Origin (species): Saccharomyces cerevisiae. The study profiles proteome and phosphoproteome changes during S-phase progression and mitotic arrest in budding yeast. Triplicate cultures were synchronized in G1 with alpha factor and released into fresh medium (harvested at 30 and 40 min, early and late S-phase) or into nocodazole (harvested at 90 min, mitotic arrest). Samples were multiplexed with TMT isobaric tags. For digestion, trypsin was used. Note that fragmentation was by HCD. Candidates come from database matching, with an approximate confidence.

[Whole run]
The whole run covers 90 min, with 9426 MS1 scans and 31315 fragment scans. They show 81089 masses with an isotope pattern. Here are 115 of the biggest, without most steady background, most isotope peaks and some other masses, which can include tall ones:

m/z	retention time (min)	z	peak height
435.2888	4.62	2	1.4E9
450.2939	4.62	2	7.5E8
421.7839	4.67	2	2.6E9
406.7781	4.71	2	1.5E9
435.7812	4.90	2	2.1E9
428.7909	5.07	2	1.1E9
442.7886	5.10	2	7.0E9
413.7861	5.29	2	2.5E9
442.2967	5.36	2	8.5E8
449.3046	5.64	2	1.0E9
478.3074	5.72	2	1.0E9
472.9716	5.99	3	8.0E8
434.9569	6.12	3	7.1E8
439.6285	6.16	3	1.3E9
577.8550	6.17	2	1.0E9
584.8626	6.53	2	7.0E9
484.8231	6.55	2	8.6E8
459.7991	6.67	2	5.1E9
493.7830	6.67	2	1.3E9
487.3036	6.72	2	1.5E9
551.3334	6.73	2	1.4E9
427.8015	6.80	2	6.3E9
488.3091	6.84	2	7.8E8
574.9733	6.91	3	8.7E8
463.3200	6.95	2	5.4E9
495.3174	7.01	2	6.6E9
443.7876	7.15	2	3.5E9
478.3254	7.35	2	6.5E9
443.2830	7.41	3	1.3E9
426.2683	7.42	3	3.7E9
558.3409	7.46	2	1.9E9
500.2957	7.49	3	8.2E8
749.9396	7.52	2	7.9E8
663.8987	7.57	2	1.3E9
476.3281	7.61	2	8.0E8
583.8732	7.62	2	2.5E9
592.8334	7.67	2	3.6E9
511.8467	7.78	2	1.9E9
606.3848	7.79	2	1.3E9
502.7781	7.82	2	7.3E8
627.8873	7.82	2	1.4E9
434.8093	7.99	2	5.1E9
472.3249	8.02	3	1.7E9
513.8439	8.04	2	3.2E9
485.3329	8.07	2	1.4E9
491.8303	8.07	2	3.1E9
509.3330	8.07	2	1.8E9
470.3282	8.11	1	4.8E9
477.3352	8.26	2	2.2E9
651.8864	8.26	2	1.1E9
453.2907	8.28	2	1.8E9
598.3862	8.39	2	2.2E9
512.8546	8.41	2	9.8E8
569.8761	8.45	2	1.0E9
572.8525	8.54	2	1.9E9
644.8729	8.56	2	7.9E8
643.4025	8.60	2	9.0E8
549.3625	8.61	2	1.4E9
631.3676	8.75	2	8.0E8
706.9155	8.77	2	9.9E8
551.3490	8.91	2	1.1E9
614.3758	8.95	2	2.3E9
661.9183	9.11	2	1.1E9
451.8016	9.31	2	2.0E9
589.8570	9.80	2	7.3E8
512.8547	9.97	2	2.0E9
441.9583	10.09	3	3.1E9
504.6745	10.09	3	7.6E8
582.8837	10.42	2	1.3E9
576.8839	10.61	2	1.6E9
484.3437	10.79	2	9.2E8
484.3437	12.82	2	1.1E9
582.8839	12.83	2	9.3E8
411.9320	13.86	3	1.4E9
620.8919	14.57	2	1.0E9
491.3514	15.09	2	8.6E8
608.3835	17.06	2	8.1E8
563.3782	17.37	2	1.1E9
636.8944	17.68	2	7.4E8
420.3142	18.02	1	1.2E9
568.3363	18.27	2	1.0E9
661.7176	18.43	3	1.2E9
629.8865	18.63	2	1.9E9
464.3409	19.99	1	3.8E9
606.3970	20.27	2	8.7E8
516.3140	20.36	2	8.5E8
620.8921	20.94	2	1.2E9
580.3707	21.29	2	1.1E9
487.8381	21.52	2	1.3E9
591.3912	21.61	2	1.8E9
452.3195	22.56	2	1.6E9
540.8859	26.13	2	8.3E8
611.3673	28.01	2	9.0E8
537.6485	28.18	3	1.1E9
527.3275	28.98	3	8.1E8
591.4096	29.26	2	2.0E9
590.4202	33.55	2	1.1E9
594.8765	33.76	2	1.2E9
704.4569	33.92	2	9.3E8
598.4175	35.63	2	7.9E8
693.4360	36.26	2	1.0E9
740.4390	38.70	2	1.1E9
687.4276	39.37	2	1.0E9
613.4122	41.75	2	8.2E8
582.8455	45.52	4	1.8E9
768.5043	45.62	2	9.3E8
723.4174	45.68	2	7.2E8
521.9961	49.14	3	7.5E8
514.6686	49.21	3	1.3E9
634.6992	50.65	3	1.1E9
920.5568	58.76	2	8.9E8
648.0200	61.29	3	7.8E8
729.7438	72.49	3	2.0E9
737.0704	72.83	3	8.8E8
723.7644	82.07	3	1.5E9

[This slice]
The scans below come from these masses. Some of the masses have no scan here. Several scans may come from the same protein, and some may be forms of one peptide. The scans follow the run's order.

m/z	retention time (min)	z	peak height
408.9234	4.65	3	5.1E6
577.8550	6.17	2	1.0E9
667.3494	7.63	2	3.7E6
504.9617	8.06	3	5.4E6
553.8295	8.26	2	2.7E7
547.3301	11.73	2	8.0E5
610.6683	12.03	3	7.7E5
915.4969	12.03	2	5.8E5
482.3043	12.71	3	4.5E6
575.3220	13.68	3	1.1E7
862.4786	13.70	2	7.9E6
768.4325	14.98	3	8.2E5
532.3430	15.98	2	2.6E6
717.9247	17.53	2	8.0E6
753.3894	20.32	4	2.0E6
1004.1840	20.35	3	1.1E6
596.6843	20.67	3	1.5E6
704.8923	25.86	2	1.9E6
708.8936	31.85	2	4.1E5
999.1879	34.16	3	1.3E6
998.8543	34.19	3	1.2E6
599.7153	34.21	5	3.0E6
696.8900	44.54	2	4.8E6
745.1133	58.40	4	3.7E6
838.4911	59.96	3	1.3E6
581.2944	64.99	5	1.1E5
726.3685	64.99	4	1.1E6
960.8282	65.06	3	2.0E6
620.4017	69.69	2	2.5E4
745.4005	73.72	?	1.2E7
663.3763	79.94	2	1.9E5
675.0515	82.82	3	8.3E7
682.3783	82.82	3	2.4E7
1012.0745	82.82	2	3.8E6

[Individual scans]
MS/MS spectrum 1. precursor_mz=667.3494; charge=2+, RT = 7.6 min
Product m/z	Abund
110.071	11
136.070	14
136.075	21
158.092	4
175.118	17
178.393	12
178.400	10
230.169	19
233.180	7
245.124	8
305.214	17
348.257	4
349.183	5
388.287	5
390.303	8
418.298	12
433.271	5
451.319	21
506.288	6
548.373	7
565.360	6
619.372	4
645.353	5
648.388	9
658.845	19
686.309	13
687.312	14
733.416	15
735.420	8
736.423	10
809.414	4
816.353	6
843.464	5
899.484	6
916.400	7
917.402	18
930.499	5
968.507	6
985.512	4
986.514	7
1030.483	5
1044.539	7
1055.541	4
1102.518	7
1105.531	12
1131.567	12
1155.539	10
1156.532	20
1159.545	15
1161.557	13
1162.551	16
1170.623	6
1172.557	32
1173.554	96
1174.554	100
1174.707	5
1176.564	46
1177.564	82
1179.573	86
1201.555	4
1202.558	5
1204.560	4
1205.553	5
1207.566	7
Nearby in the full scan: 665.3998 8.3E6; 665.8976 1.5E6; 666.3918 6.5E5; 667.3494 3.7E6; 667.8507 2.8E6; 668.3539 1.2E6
Sequences that fit: {"[TMTpro]-LTESYSSSR": "90%"}
Matched peaks: [(175.118, "y1 +R"), (349.183, "y3 +SS"), (686.309, "y6 +SYS"), (916.400, "y8 +TE"), (418.298, "b1 +[TMTpro]-L"), (648.388, "b3 +TE"), (735.420, "b4 +S"), (985.512, "b6 +YS"), (158.092, "y1-NH3"), (245.124, "y2-NH3"), (390.303, "a1"), (136.075, "imm(Y)"), (305.214, "intact tag")]

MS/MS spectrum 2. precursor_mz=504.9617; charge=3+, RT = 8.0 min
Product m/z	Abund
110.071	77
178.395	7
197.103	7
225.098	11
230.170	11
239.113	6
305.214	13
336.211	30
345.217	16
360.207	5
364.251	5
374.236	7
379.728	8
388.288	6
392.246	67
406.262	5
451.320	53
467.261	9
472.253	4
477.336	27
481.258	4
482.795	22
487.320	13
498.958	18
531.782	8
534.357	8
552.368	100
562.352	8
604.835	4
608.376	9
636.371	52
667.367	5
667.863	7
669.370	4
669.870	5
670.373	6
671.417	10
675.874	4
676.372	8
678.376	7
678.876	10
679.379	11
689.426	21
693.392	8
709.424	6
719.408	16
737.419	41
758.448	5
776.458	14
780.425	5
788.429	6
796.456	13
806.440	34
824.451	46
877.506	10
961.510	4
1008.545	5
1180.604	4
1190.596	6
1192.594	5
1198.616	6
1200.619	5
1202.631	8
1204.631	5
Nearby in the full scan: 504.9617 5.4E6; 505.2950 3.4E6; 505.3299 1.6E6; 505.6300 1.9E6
Sequences that fit: {"[TMTpro]-SLMTSHTK[TMTpro]": "99%"}
Matched peaks: [(451.320, "y1 +K[TMTpro]"), (552.368, "y2 +T"), (689.426, "y3 +H"), (345.217, "y3^2"), (776.458, "y4 +S"), (877.506, "y5 +T"), (1008.545, "y6 +M"), (392.246, "b1 +[TMTpro]-S"), (636.371, "b3 +LM"), (737.419, "b4 +T"), (824.451, "b5 +S"), (961.510, "b6 +H"), (481.258, "b6^2"), (531.782, "b7^2 +T"), (534.357, "y2-H2O"), (671.417, "y3-H2O"), (336.211, "y3-H2O^2"), (758.448, "y4-H2O"), (379.728, "y4-H2O^2"), (487.320, "b2-H2O"), (719.408, "b4-H2O"), (806.440, "b5-H2O"), (472.253, "b6-H2O^2"), (364.251, "a1"), (477.336, "a2"), (608.376, "a3"), (709.424, "a4"), (796.456, "a5"), (498.958, "precursor-H2O^3"), (197.103, "internal SH-CO"), (225.098, "internal SH"), (239.113, "internal HT"), (110.071, "imm(H)"), (305.214, "intact tag")]

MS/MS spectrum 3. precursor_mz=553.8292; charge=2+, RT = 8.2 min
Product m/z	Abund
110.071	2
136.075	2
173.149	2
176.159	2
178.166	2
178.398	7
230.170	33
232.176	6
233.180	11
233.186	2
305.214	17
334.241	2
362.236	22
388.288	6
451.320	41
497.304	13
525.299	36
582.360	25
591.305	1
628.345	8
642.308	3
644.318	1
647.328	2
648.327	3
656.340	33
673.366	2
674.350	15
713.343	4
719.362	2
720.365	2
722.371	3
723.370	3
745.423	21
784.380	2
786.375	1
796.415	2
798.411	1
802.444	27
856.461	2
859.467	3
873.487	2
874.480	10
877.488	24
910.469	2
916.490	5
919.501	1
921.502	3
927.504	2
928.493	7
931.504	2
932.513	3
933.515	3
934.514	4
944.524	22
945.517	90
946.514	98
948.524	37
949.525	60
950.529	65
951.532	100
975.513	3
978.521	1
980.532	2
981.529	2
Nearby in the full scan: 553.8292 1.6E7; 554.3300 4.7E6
Sequences that fit: unassigned

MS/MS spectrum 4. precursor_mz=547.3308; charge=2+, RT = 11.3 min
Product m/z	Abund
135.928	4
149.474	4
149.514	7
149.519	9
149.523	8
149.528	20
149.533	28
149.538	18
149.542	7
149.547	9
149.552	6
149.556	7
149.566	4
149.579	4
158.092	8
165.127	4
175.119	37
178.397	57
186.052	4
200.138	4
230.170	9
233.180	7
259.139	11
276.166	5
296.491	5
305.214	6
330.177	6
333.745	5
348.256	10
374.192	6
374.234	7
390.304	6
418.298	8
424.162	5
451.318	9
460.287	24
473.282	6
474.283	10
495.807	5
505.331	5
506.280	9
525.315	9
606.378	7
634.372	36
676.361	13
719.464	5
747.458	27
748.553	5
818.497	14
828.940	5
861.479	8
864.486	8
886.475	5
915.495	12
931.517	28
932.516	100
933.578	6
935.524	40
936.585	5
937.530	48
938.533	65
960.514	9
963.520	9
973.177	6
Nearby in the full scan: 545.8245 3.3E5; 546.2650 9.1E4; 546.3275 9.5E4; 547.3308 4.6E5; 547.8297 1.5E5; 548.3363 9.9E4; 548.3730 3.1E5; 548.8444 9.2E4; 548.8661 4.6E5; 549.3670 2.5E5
Sequences that fit: {"[TMTpro]-ISEIATR": "98%"}
Matched peaks: [(175.119, "y1 +R"), (276.166, "y2 +T"), (460.287, "y4 +IA"), (676.361, "y6 +SE"), (418.298, "b1 +[TMTpro]-I"), (505.331, "b2 +S"), (634.372, "b3 +E"), (747.458, "b4 +I"), (818.497, "b5 +A"), (158.092, "y1-NH3"), (259.139, "y2-NH3"), (330.177, "y3-NH3"), (390.304, "a1"), (606.378, "a3"), (719.464, "a4"), (305.214, "intact tag")]

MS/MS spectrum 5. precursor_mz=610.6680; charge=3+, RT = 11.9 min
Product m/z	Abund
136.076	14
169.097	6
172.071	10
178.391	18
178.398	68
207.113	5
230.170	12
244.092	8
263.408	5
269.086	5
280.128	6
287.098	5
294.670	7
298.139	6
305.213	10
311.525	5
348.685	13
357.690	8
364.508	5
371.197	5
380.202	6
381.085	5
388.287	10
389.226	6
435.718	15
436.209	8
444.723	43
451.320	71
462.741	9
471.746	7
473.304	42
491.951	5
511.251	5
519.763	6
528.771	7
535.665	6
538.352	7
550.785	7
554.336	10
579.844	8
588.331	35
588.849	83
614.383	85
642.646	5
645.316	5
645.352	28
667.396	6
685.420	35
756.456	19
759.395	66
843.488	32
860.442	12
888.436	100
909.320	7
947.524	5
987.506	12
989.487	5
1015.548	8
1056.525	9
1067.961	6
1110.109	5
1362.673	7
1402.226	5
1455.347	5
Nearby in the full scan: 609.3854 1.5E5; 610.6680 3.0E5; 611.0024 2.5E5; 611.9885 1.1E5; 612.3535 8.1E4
Sequences that fit: {"[TMTpro]-PADGNEVSAAYK[TMTpro]": "99%"}
Matched peaks: [(451.320, "y1 +K[TMTpro]"), (614.383, "y2 +Y"), (685.420, "y3 +A"), (756.456, "y4 +A"), (843.488, "y5 +S"), (473.304, "b2 +[TMTpro]-PA"), (588.331, "b3 +D"), (645.352, "b4 +G"), (759.395, "b5 +N"), (888.436, "b6 +E"), (987.506, "b7 +V"), (1056.525, "b8-H2O"), (860.442, "a6"), (172.071, "internal GN"), (244.092, "internal NE"), (287.098, "internal DGN"), (136.076, "imm(Y)"), (305.213, "intact tag")]

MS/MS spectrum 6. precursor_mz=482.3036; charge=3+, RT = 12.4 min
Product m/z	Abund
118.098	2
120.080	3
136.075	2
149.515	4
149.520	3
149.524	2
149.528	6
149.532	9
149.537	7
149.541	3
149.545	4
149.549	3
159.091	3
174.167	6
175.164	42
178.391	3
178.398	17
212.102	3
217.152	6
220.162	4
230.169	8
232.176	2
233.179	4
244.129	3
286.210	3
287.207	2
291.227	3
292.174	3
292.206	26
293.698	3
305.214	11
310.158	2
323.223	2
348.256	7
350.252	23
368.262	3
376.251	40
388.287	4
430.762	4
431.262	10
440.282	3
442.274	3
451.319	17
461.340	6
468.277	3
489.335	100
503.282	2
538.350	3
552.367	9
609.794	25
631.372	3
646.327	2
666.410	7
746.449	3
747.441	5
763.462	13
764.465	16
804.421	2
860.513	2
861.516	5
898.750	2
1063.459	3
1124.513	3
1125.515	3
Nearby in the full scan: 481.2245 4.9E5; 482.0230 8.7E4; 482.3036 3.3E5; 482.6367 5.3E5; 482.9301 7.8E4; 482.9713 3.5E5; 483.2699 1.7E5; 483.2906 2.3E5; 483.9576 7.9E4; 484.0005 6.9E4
Sequences that fit: unknown

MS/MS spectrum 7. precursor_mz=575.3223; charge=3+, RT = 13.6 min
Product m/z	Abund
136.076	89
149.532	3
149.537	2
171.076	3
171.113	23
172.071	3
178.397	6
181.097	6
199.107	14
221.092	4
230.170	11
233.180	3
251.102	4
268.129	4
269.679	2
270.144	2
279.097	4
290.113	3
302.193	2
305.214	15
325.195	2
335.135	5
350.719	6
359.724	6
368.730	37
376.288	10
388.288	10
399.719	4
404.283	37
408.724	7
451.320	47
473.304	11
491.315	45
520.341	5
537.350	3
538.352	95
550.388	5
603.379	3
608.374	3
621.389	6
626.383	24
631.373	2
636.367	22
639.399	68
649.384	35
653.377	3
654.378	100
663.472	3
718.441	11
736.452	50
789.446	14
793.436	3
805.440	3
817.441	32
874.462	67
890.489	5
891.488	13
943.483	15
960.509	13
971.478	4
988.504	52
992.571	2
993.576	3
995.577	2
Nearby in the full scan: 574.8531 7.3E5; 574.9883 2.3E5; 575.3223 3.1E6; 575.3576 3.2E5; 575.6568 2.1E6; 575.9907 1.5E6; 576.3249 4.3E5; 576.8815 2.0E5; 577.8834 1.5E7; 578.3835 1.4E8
Sequences that fit: {"[TMTpro]-VSYYGNPTSK[TMTpro]": "99%"}
Matched peaks: [(451.320, "y1 +K[TMTpro]"), (538.352, "y2 +S"), (269.679, "y2^2"), (639.399, "y3 +T"), (736.452, "y4 +P"), (368.730, "y4^2"), (404.283, "b1 +[TMTpro]-V"), (491.315, "b2 +S"), (654.378, "b3 +Y"), (817.441, "b4 +Y"), (874.462, "b5 +G"), (988.504, "b6 +N"), (520.341, "y2-H2O"), (621.389, "y3-H2O"), (718.441, "y4-H2O"), (359.724, "y4-H2O^2"), (890.489, "y6-NH3"), (473.304, "b2-H2O"), (636.367, "b3-H2O"), (971.478, "b6-NH3"), (376.288, "a1"), (626.383, "a3"), (789.446, "a4"), (960.509, "a6"), (171.113, "internal PT-CO"), (172.071, "internal GN"), (181.097, "internal PT-H2O"), (199.107, "internal PT"), (221.092, "internal YG"), (251.102, "internal SY"), (335.135, "internal YGN"), (136.076, "imm(Y)"), (305.214, "intact tag")]

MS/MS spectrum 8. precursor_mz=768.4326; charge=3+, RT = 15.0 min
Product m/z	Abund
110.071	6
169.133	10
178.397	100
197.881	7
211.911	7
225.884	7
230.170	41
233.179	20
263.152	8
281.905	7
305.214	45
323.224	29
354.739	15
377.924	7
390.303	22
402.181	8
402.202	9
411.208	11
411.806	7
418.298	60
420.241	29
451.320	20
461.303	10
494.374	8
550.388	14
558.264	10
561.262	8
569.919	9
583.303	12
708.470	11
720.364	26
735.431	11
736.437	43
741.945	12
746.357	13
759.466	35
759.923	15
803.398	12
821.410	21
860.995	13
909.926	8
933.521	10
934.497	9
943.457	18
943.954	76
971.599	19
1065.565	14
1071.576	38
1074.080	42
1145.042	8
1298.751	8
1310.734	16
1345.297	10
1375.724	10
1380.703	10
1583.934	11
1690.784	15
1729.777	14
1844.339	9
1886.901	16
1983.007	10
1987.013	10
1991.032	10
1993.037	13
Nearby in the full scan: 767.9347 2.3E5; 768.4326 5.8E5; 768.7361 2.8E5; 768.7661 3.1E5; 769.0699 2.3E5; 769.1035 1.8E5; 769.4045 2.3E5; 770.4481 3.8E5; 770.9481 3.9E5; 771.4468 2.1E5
Sequences that fit: no confident match

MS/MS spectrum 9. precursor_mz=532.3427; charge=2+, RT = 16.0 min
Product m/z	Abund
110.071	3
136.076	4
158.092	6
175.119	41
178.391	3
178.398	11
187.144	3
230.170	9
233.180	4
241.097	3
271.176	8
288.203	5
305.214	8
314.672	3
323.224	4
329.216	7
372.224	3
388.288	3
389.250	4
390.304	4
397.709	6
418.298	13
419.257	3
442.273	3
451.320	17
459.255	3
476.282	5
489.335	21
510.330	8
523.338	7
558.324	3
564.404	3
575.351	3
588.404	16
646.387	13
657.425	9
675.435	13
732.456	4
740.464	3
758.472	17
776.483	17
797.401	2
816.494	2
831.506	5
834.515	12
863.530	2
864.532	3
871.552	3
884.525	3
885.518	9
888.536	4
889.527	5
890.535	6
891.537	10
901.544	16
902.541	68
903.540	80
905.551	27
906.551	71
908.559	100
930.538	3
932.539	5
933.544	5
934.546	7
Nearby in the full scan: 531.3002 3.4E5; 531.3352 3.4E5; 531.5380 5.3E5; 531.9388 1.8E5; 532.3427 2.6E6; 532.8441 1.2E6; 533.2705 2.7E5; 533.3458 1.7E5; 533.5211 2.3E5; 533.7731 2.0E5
Sequences that fit: {"[TMTpro]-LAVSTIR": "80%", "[TMTpro]-LAVSTLR": "15%"}
The sequence fits with Ile and with Leu.
Matched peaks, assuming the first: [(175.119, "y1 +R"), (288.203, "y2 +I"), (389.250, "y3 +T"), (476.282, "y4 +S"), (575.351, "y5 +V"), (646.387, "y6 +A"), (418.298, "b1 +[TMTpro]-L"), (489.335, "b2 +A"), (588.404, "b3 +V"), (675.435, "b4 +S"), (776.483, "b5 +T"), (158.092, "y1-NH3"), (271.176, "y2-NH3"), (372.224, "y3-NH3"), (459.255, "y4-NH3"), (558.324, "y5-NH3"), (657.425, "b4-H2O"), (758.472, "b5-H2O"), (871.552, "b6-H2O"), (390.304, "a1"), (523.338, "precursor-H2O^2"), (305.214, "intact tag")]

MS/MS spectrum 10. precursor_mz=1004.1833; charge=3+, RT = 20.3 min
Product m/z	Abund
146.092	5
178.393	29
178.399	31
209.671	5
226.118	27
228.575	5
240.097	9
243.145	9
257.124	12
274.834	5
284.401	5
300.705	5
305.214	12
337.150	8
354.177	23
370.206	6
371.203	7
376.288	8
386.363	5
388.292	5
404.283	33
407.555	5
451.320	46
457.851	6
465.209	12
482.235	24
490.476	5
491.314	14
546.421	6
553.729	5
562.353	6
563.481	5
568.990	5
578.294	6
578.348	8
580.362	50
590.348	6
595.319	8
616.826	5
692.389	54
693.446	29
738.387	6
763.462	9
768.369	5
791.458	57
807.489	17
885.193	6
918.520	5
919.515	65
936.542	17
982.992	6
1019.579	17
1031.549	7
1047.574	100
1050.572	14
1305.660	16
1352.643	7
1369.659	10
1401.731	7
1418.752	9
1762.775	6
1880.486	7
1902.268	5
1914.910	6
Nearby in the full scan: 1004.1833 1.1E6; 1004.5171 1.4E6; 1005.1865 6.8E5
Sequences that fit: {"[TMTpro]-VSSNVQQPQQQLGDM[Oxidation]ENNLEK[TMTpro]": "98%"}
Matched peaks: [(451.320, "y1 +K[TMTpro]"), (580.362, "y2 +E"), (693.446, "y3 +L"), (807.489, "y4 +N"), (1050.572, "y6 +EN"), (1369.659, "y9 +GDM[Oxidation]"), (404.283, "b1 +[TMTpro]-V"), (491.314, "b2 +S"), (578.348, "b3 +S"), (692.389, "b4 +N"), (791.458, "b5 +V"), (919.515, "b6 +Q"), (1047.574, "b7 +Q"), (562.353, "y2-H2O"), (1305.660, "y9-CH4SO"), (1352.643, "y9-NH3"), (1418.752, "y10-CH4SO"), (376.288, "a1"), (763.462, "a5"), (1019.579, "a7"), (226.118, "internal QP"), (257.124, "internal QQ"), (354.177, "internal QQP"), (370.206, "internal QQL"), (482.235, "internal QQPQ"), (595.319, "internal PQQQL"), (305.214, "intact tag")]

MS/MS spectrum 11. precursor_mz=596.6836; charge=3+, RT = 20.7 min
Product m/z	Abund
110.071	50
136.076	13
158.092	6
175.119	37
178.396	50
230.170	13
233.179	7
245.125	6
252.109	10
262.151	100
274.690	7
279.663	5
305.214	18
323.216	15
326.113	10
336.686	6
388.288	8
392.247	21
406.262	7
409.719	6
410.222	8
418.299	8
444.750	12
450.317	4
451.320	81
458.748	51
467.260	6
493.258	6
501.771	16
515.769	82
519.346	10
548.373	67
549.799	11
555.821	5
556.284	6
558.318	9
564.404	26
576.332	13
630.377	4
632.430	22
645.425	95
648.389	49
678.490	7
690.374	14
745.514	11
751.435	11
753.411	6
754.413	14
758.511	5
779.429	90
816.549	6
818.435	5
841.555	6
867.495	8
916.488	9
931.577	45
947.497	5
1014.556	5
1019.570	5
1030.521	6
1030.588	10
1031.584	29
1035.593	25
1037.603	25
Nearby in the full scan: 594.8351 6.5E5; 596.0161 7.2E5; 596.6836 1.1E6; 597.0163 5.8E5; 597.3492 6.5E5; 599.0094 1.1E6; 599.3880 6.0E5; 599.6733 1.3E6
Sequences that fit: {"[TMTpro]-ITEMHNIPPK[TMTpro]": "99%"}
Matched peaks: [(451.320, "y1 +K[TMTpro]"), (548.373, "y2 +P"), (274.690, "y2^2"), (645.425, "y3 +P"), (323.216, "y3^2"), (758.511, "y4 +I"), (418.299, "b1 +[TMTpro]-I"), (519.346, "b2 +T"), (648.389, "b3 +E"), (779.429, "b4 +M"), (916.488, "b5 +H"), (458.748, "b5^2"), (515.769, "b6^2 +N"), (630.377, "b3-H2O"), (751.435, "a4"), (252.109, "internal HN"), (110.071, "imm(H)"), (305.214, "intact tag")]

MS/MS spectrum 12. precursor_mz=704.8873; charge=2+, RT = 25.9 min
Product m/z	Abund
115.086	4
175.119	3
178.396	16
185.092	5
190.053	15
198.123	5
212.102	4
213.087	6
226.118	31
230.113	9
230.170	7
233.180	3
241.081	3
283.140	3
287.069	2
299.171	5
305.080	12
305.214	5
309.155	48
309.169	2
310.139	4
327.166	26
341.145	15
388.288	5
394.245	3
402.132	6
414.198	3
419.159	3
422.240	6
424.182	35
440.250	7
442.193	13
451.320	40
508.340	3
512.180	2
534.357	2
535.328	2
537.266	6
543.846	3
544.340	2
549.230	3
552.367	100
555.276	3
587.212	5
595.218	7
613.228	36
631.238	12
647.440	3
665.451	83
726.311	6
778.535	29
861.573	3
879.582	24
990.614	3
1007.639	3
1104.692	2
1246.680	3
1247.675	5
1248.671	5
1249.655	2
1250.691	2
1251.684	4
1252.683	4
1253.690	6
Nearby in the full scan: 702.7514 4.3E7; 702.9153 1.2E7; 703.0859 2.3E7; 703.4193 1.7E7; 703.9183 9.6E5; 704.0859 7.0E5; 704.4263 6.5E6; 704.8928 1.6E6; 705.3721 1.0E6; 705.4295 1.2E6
Sequences that fit: {"[Acetyl]-M[Oxidation]DPQTLITK[TMTpro]": "99%"}
Matched peaks: [(451.320, "y1 +K[TMTpro]"), (552.367, "y2 +T"), (665.451, "y3 +I"), (778.535, "y4 +L"), (879.582, "y5 +T"), (1007.639, "y6 +Q"), (1104.692, "y7 +P"), (190.053, "b1 +[Acetyl]-M[Oxidation]"), (305.080, "b2 +D"), (402.132, "b3 +P"), (631.238, "b5 +QT"), (534.357, "y2-H2O"), (647.440, "y3-H2O"), (861.573, "y5-H2O"), (990.614, "y6-NH3"), (543.846, "y7-H2O^2"), (544.340, "y7-NH3^2"), (241.081, "b2-CH4SO"), (287.069, "b2-H2O"), (512.180, "b4-H2O"), (613.228, "b5-H2O"), (726.311, "b6-H2O"), (185.092, "internal DP-CO"), (198.123, "internal PQ-CO"), (212.102, "internal QT-H2O"), (213.087, "internal DP"), (226.118, "internal PQ"), (230.113, "internal QT"), (309.155, "internal PQT-H2O"), (327.166, "internal PQT"), (341.145, "internal DPQ"), (440.250, "internal PQTL"), (442.193, "internal DPQT"), (305.214, "intact tag")]

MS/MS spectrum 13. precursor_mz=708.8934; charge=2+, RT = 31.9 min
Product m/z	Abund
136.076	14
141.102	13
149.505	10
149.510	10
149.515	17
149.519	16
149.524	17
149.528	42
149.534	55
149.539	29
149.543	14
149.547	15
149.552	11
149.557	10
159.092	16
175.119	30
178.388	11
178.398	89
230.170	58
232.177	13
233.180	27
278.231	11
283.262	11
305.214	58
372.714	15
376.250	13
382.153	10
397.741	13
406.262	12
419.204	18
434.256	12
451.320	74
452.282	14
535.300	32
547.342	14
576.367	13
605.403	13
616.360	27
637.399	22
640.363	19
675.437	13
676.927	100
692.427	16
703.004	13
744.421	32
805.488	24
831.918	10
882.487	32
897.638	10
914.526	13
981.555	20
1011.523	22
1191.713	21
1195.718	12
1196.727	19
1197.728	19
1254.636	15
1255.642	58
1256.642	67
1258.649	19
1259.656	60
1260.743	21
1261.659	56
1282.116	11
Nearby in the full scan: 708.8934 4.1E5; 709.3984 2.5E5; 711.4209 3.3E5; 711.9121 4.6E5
Sequences that fit: {"[TMTpro]-TYAIEVFNR": "90%"}
Matched peaks: [(175.119, "y1 +R"), (535.300, "y4 +VFN"), (1011.523, "y8"), (406.262, "b1 +[TMTpro]-T"), (640.363, "b3 +YA"), (882.487, "b5 +IE"), (981.555, "b6 +V"), (419.204, "y3-NH3"), (136.076, "imm(Y)"), (305.214, "intact tag")]

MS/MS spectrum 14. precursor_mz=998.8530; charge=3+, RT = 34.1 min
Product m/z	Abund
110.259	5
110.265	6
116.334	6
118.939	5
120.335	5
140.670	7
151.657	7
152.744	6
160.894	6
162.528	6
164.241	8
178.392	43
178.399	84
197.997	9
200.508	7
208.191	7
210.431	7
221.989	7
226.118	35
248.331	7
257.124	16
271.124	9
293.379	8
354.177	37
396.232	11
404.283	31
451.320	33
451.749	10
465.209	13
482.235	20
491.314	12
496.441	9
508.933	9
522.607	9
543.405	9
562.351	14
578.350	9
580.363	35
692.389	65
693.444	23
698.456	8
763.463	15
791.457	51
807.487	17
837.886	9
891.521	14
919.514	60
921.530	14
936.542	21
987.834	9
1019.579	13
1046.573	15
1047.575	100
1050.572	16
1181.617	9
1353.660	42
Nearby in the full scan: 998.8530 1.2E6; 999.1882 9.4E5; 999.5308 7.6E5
Against scan 10, the neutral mass is about 15.99 Da lighter. The peaks in common include that scan's b5, b6, b7, y1, y2, y3, y4 and y6. Shifted by that mass: that scan's y9 to 1353.660.
Sequences that fit: {"[TMTpro]-VSSNVQQPQQQLGDMENNLEK[TMTpro]": "99%"}
Matched peaks: [(451.320, "y1 +K[TMTpro]"), (580.363, "y2 +E"), (693.444, "y3 +L"), (807.487, "y4 +N"), (921.530, "y5 +N"), (1050.572, "y6 +E"), (1181.617, "y7 +M"), (1353.660, "y9 +GD"), (404.283, "b1 +[TMTpro]-V"), (491.314, "b2 +S"), (578.350, "b3 +S"), (692.389, "b4 +N"), (791.457, "b5 +V"), (919.514, "b6 +Q"), (1047.575, "b7 +Q"), (562.351, "y2-H2O"), (763.463, "a5"), (891.521, "a6"), (1019.579, "a7"), (226.118, "internal QP"), (257.124, "internal QQ"), (354.177, "internal QQP"), (482.235, "internal QQPQ")]

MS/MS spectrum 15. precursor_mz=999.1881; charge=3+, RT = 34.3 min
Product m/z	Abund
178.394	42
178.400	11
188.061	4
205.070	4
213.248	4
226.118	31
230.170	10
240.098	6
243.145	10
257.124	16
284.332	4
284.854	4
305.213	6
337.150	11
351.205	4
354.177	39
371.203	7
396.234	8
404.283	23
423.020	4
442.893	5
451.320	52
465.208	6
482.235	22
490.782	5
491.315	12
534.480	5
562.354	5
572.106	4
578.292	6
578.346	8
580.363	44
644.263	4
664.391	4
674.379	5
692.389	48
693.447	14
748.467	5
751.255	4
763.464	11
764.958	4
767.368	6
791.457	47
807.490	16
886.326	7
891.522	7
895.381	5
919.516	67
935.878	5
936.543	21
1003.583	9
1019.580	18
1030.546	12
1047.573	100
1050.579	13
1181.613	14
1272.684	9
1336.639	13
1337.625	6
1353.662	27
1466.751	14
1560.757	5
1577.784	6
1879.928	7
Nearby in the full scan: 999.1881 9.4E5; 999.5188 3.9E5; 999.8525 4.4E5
Sequences that fit: {"[TMTpro]-VSSNVQQPQQQLGDMENNLEK[TMTpro] via the M+1 peak": "98%"}
Matched peaks: [(451.320, "y1 +K[TMTpro]"), (580.363, "y2 +E"), (693.447, "y3 +L"), (807.490, "y4 +N"), (1050.579, "y6 +EN"), (1181.613, "y7 +M"), (1353.662, "y9 +GD"), (1466.751, "y10 +L"), (404.283, "b1 +[TMTpro]-V"), (491.315, "b2 +S"), (578.346, "b3 +S"), (692.389, "b4 +N"), (791.457, "b5 +V"), (919.516, "b6 +Q"), (1047.573, "b7 +Q"), (1272.684, "b9 +PQ"), (562.354, "y2-H2O"), (1336.639, "y9-NH3"), (1577.784, "y11-NH3"), (674.379, "b4-H2O"), (1030.546, "b7-NH3"), (664.391, "a4"), (763.464, "a5"), (891.522, "a6"), (1019.580, "a7"), (226.118, "internal QP"), (257.124, "internal QQ"), (354.177, "internal QQP"), (482.235, "internal QQPQ"), (305.213, "intact tag")]

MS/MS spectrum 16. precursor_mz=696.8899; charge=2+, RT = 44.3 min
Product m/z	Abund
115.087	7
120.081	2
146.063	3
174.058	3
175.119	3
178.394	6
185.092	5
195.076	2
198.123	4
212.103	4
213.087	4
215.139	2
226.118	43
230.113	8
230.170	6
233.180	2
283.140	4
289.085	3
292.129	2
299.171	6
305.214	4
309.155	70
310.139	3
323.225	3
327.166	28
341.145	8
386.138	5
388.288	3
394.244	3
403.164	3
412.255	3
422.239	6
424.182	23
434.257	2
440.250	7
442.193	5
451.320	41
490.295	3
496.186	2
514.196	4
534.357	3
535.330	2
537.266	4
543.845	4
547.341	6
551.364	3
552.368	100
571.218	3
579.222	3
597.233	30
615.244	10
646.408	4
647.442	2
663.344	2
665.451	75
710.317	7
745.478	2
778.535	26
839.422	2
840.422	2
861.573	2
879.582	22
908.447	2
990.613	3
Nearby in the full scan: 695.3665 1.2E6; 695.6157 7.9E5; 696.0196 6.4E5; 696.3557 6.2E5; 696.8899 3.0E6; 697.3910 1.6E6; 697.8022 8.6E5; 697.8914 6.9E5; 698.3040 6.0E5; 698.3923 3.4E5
Relative to scan 12, the neutral mass is about 15.99 Da lighter. Shared peaks include scan 12's y1, y2, y3, y4 and y5. Moved by the same mass: that scan's b1 to 174.058, b2 to 289.085, b3 to 386.138, b5 to 615.244.
Sequences that fit: {"[Acetyl]-MDPQTLITK[TMTpro]": "99%"}
Matched peaks: [(451.320, "y1 +K[TMTpro]"), (552.368, "y2 +T"), (665.451, "y3 +I"), (778.535, "y4 +L"), (879.582, "y5 +T"), (174.058, "b1 +[Acetyl]-M"), (289.085, "b2 +D"), (386.138, "b3 +P"), (514.196, "b4 +Q"), (615.244, "b5 +T"), (534.357, "y2-H2O"), (647.442, "y3-H2O"), (861.573, "y5-H2O"), (990.613, "y6-NH3"), (543.845, "y7-H2O^2"), (496.186, "b4-H2O"), (597.233, "b5-H2O"), (710.317, "b6-H2O"), (146.063, "a1"), (185.092, "internal DP-CO"), (198.123, "internal PQ-CO"), (212.103, "internal QT-H2O"), (213.087, "internal DP"), (215.139, "internal TL"), (226.118, "internal PQ"), (230.113, "internal QT"), (309.155, "internal PQT-H2O"), (327.166, "internal PQT"), (341.145, "internal DPQ"), (440.250, "internal PQTL"), (442.193, "internal DPQT"), (305.214, "intact tag")]

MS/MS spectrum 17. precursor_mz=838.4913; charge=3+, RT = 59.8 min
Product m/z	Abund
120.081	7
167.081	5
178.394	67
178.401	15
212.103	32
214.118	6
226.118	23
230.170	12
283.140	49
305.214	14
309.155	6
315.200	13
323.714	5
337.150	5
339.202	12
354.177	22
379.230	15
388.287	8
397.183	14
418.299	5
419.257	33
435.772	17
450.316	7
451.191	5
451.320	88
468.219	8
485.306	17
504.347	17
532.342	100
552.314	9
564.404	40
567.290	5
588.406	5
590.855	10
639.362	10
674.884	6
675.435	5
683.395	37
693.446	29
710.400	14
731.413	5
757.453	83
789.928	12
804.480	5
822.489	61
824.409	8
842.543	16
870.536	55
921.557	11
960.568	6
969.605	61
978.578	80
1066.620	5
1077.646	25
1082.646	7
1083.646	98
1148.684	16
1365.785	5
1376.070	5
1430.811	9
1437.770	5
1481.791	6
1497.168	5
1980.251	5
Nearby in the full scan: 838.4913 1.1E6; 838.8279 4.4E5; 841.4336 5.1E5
Sequences that fit: {"[TMTpro]-NIPQIVNPNAAVGVEELK[TMTpro]": "99%"}
Matched peaks: [(451.320, "y1 +K[TMTpro]"), (564.404, "y2 +L"), (693.446, "y3 +E"), (822.489, "y4 +E"), (921.557, "y5 +V"), (978.578, "y6 +G"), (1077.646, "y7 +V"), (1148.684, "y8 +A"), (1430.811, "y11 +PNA"), (419.257, "b1 +[TMTpro]-N"), (532.342, "b2 +I"), (757.453, "b4 +PQ"), (870.536, "b5 +I"), (969.605, "b6 +V"), (1083.646, "b7 +N"), (1365.785, "b10 +PNA"), (675.435, "y3-H2O"), (804.480, "y4-H2O"), (960.568, "y6-H2O"), (1066.620, "b7-NH3"), (504.347, "a2"), (842.543, "a5"), (212.103, "internal NP"), (214.118, "internal VN"), (226.118, "internal PQ"), (283.140, "internal PNA"), (339.202, "internal IPQ"), (354.177, "internal PNAA"), (397.183, "internal NPNA"), (552.314, "internal PQIVN"), (305.214, "intact tag")]

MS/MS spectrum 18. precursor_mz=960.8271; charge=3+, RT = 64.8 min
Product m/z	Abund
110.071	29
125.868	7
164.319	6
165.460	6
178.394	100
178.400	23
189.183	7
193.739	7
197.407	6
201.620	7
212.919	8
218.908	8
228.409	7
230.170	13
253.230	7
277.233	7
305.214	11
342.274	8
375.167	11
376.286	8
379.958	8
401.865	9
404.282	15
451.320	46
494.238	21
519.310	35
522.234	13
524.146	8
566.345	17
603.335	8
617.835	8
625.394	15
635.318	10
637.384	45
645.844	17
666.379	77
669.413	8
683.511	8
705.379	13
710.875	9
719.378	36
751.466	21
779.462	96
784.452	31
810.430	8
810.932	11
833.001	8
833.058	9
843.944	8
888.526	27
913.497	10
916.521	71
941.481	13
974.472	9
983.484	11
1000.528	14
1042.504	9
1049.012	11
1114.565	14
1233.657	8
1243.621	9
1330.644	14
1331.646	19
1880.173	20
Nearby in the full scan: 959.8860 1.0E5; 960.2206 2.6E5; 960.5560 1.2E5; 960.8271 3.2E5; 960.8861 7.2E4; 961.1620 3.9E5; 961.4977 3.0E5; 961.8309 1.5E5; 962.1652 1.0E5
Sequences that fit: {"[TMTpro]-VDFIHPGYGFLSENSEFADK[TMTpro]": "99%"}
Matched peaks: [(451.320, "y1 +K[TMTpro]"), (566.345, "y2 +D"), (637.384, "y3 +A"), (784.452, "y4 +F"), (913.497, "y5 +E"), (1000.528, "y6 +S"), (1114.565, "y7 +N"), (1243.621, "y8 +E"), (1330.644, "y9 +S"), (404.282, "b1 +[TMTpro]-V"), (519.310, "b2 +D"), (666.379, "b3 +F"), (779.462, "b4 +I"), (916.521, "b5 +H"), (1233.657, "b8 +PGY"), (645.844, "b9^2 +G"), (719.378, "b10^2 +F"), (1049.012, "b16^2"), (974.472, "y15-NH3^2"), (1042.504, "y16-H2O^2"), (810.430, "b12-H2O^2"), (376.286, "a1"), (751.466, "a4"), (888.526, "a5"), (375.167, "internal PGYG"), (522.234, "internal PGYGF"), (635.318, "internal PGYGFL"), (110.071, "imm(H)"), (305.214, "intact tag"), (810.932, "b12-H2O^2 M+1"), (1331.646, "y9 M+1")]

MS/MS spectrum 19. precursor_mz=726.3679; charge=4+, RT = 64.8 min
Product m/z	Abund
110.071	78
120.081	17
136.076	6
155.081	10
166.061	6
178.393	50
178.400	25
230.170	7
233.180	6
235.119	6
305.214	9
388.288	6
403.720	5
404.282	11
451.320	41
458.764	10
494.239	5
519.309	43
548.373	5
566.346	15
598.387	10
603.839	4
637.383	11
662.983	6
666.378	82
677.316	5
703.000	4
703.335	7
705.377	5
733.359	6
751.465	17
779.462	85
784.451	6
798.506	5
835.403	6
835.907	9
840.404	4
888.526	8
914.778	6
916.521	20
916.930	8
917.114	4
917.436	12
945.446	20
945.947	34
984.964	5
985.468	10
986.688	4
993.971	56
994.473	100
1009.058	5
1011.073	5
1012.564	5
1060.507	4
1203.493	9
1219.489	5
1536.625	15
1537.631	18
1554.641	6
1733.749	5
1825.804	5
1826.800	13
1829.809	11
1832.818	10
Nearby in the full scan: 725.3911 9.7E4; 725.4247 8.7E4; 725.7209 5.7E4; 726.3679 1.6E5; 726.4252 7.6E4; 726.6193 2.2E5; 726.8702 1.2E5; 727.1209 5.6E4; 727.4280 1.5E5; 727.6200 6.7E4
Relative to scan 18, the neutral mass is about 21.98 Da heavier. The peaks in common include that scan's b2, b3, b4, b5, y1, y2, y3 and y4.
Sequences that fit: {"[TMTpro]-VDFIHPGYGFLSENSEFADK[TMTpro] with a sodium ion in place of a proton (+21.982 Da); the site is not settled": "90%"}
Matched peaks: [(451.320, "y1 +K[TMTpro]"), (566.346, "y2 +D"), (637.383, "y3 +A"), (784.451, "y4 +F"), (733.359, "y10^2"), (835.403, "y12^2 +GF"), (916.930, "y13^2 +Y"), (945.446, "y14^2 +G"), (993.971, "y15^2 +P"), (404.282, "b1 +[TMTpro]-V"), (519.309, "b2 +D"), (666.378, "b3 +F"), (779.462, "b4 +I"), (916.521, "b5 +H"), (458.764, "b5^2"), (984.964, "y15-H2O^2"), (751.465, "a4"), (888.526, "a5"), (155.081, "internal PG"), (235.119, "internal HP"), (110.071, "imm(H)"), (120.081, "imm(F)"), (136.076, "imm(Y)"), (305.214, "intact tag"), (835.907, "y12^2 M+1"), (917.436, "y13^2 M+1"), (945.947, "y14^2 M+1"), (985.468, "y15-H2O^2 M+1"), (994.473, "y15^2 M+1")]

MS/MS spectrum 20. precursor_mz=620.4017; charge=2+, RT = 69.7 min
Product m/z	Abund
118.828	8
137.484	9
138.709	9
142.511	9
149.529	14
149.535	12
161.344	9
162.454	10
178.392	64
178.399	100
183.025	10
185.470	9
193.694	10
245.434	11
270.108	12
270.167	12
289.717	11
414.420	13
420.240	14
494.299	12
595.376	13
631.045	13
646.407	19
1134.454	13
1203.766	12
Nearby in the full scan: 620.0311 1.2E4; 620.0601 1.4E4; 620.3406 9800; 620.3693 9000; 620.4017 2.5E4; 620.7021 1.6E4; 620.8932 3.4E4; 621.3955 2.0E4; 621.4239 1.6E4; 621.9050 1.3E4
Sequences that fit: unknown

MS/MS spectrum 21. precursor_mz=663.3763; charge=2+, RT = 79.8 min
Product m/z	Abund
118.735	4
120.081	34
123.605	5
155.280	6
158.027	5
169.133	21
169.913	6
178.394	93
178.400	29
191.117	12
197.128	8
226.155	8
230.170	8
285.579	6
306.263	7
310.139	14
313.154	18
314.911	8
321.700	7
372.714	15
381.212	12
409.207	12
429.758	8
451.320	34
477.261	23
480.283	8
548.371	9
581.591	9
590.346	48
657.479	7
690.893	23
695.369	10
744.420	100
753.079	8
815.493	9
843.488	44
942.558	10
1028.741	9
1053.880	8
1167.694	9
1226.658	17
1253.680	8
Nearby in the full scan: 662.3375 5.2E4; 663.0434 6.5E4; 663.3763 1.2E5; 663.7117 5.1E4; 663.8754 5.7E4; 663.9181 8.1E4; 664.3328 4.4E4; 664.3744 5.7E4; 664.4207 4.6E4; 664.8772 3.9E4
Sequences that fit: {"[TMTpro]-GDIPGVVAFF": "99%"}
Matched peaks: [(313.154, "y2 +FF"), (477.261, "b2 +[TMTpro]-GD"), (590.346, "b3 +I"), (744.420, "b5 +PG"), (843.488, "b6 +V"), (942.558, "b7 +V"), (815.493, "a6"), (120.081, "imm(F)")]

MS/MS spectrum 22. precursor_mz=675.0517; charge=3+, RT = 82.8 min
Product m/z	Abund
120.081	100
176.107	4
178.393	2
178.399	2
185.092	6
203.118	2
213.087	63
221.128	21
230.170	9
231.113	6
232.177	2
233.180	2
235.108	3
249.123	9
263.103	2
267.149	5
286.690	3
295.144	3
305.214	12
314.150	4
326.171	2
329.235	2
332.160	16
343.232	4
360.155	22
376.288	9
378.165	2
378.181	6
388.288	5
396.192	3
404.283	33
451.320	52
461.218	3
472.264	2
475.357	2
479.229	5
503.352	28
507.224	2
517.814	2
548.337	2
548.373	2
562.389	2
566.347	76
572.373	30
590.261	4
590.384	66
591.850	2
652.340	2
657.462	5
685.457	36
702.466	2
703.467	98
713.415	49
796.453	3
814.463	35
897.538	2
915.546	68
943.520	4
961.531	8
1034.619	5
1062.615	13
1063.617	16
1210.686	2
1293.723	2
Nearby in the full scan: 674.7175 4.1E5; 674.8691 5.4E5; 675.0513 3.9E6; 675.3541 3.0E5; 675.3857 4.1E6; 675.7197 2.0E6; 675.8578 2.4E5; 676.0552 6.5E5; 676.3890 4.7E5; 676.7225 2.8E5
Sequences that fit: {"[TMTpro]-VVSLPDFFTFDK[TMTpro]": "99%"}
Matched peaks: [(451.320, "y1 +K[TMTpro]"), (566.347, "y2 +D"), (713.415, "y3 +F"), (814.463, "y4 +T"), (961.531, "y5 +F"), (404.283, "b1 +[TMTpro]-V"), (503.352, "b2 +V"), (590.384, "b3 +S"), (703.467, "b4 +L"), (915.546, "b6 +PD"), (1062.615, "b7 +F"), (548.337, "y2-H2O"), (796.453, "y4-H2O"), (943.520, "y5-H2O"), (472.264, "y5-H2O^2"), (572.373, "b3-H2O"), (685.457, "b4-H2O"), (897.538, "b6-H2O"), (376.288, "a1"), (475.357, "a2"), (562.389, "a3"), (1034.619, "a7"), (185.092, "internal PD-CO"), (213.087, "internal PD"), (221.128, "internal FT-CO"), (231.113, "internal FT-H2O"), (235.108, "internal DF-CO"), (249.123, "internal FT"), (263.103, "internal DF"), (267.149, "internal FF-CO"), (295.144, "internal FF"), (326.171, "internal LPD"), (360.155, "internal PDF"), (378.181, "internal FFT-H2O"), (396.192, "internal FFT"), (507.224, "internal PDFF"), (120.081, "imm(F)"), (305.214, "intact tag"), (1063.617, "b7 M+1")]

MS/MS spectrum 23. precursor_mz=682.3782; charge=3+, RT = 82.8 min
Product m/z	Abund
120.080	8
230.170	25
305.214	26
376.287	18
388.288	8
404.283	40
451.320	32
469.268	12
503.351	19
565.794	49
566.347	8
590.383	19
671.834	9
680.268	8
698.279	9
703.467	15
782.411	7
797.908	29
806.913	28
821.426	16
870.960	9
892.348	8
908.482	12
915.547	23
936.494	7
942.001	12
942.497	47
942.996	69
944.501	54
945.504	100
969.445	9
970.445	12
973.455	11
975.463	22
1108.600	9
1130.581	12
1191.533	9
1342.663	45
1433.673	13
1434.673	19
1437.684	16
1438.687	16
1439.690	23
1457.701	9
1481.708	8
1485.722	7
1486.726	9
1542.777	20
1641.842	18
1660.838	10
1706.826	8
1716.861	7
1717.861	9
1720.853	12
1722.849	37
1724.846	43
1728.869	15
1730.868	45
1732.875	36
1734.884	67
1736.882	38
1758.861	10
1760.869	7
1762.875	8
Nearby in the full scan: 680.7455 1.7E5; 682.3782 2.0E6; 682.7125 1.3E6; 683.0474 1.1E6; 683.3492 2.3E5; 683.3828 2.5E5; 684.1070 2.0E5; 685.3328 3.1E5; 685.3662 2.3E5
Sequences that fit: unknown

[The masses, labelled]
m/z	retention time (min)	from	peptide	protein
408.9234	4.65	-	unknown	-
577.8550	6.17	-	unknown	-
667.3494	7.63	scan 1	[TMTpro]-LTESYSSSR	UBA1
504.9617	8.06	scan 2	[TMTpro]-SLMTSHTK[TMTpro]	RTT102
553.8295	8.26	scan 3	unknown	-
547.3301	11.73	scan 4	[TMTpro]-ISEIATR	LYS12
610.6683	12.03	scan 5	[TMTpro]-PADGNEVSAAYK[TMTpro]	TKL1
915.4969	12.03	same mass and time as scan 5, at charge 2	[TMTpro]-PADGNEVSAAYK[TMTpro]	TKL1
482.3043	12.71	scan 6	unknown	-
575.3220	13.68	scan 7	[TMTpro]-VSYYGNPTSK[TMTpro]	RTT102
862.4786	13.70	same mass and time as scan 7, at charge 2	[TMTpro]-VSYYGNPTSK[TMTpro]	RTT102
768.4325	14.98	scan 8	unknown	-
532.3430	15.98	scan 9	[TMTpro]-LAVSTIR (I or L uncertain)	TKL1 (or a close relative)
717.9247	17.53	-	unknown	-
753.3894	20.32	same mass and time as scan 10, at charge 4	[TMTpro]-VSSNVQQPQQQLGDM[Oxidation]ENNLEK[TMTpro]	RTT102
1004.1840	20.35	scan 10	[TMTpro]-VSSNVQQPQQQLGDM[Oxidation]ENNLEK[TMTpro]	RTT102
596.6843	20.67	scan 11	[TMTpro]-ITEMHNIPPK[TMTpro]	NAB3
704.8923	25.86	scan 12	[Acetyl]-M[Oxidation]DPQTLITK[TMTpro]	RTT102
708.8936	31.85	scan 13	[TMTpro]-TYAIEVFNR	NAB3
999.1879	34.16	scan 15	[TMTpro]-VSSNVQQPQQQLGDMENNLEK[TMTpro] via the M+1 peak	RTT102
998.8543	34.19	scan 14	[TMTpro]-VSSNVQQPQQQLGDMENNLEK[TMTpro]	RTT102
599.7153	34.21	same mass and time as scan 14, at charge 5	[TMTpro]-VSSNVQQPQQQLGDMENNLEK[TMTpro]	RTT102
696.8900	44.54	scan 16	[Acetyl]-MDPQTLITK[TMTpro]	RTT102
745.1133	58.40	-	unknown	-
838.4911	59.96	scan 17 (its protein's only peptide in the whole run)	[TMTpro]-NIPQIVNPNAAVGVEELK[TMTpro]	HAL5 (rests on one peptide)
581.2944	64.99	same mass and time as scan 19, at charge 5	[TMTpro]-VDFIHPGYGFLSENSEFADK[TMTpro] with a sodium ion in place of a proton (+21.982 Da); the site is not settled	PYC2 (or a close relative)
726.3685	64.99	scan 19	[TMTpro]-VDFIHPGYGFLSENSEFADK[TMTpro] with a sodium ion in place of a proton (+21.982 Da); the site is not settled	PYC2 (or a close relative)
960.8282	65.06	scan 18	[TMTpro]-VDFIHPGYGFLSENSEFADK[TMTpro]	PYC2 (or a close relative)
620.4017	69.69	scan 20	unknown	-
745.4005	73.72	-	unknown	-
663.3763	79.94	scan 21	[TMTpro]-GDIPGVVAFF	UBA1
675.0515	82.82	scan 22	[TMTpro]-VVSLPDFFTFDK[TMTpro]	TKL1
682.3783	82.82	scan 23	unknown	-
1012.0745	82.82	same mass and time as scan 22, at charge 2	[TMTpro]-VVSLPDFFTFDK[TMTpro]	TKL1

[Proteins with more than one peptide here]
- Scans 1 and 21: 2 peptides of Ubiquitin-activating enzyme E1 1 (UBA1, P22515). These scans cover residues 357-366 and 582-590 of its 1024 residues.
- Scans 2, 7, 10, 12, 14, 15 and 16: 4 peptides of Regulator of Ty1 transposition protein 102 (RTT102, P53330). These scans cover residues 1-9, 13-22, 35-55 and 95-102 of its 157 residues.
- Scans 5, 9 and 22: 3 peptides of Transketolase 1 (TKL1, P23254). These scans cover residues 10-16, 501-512 and 585-596 of its 680 residues. 1 of the peptides could also come from a close relative.
- Scans 11 and 13: 2 peptides of Nuclear polyadenylated RNA-binding protein 3 (NAB3, P38996). These scans cover residues 320-329 and 465-473 of its 802 residues.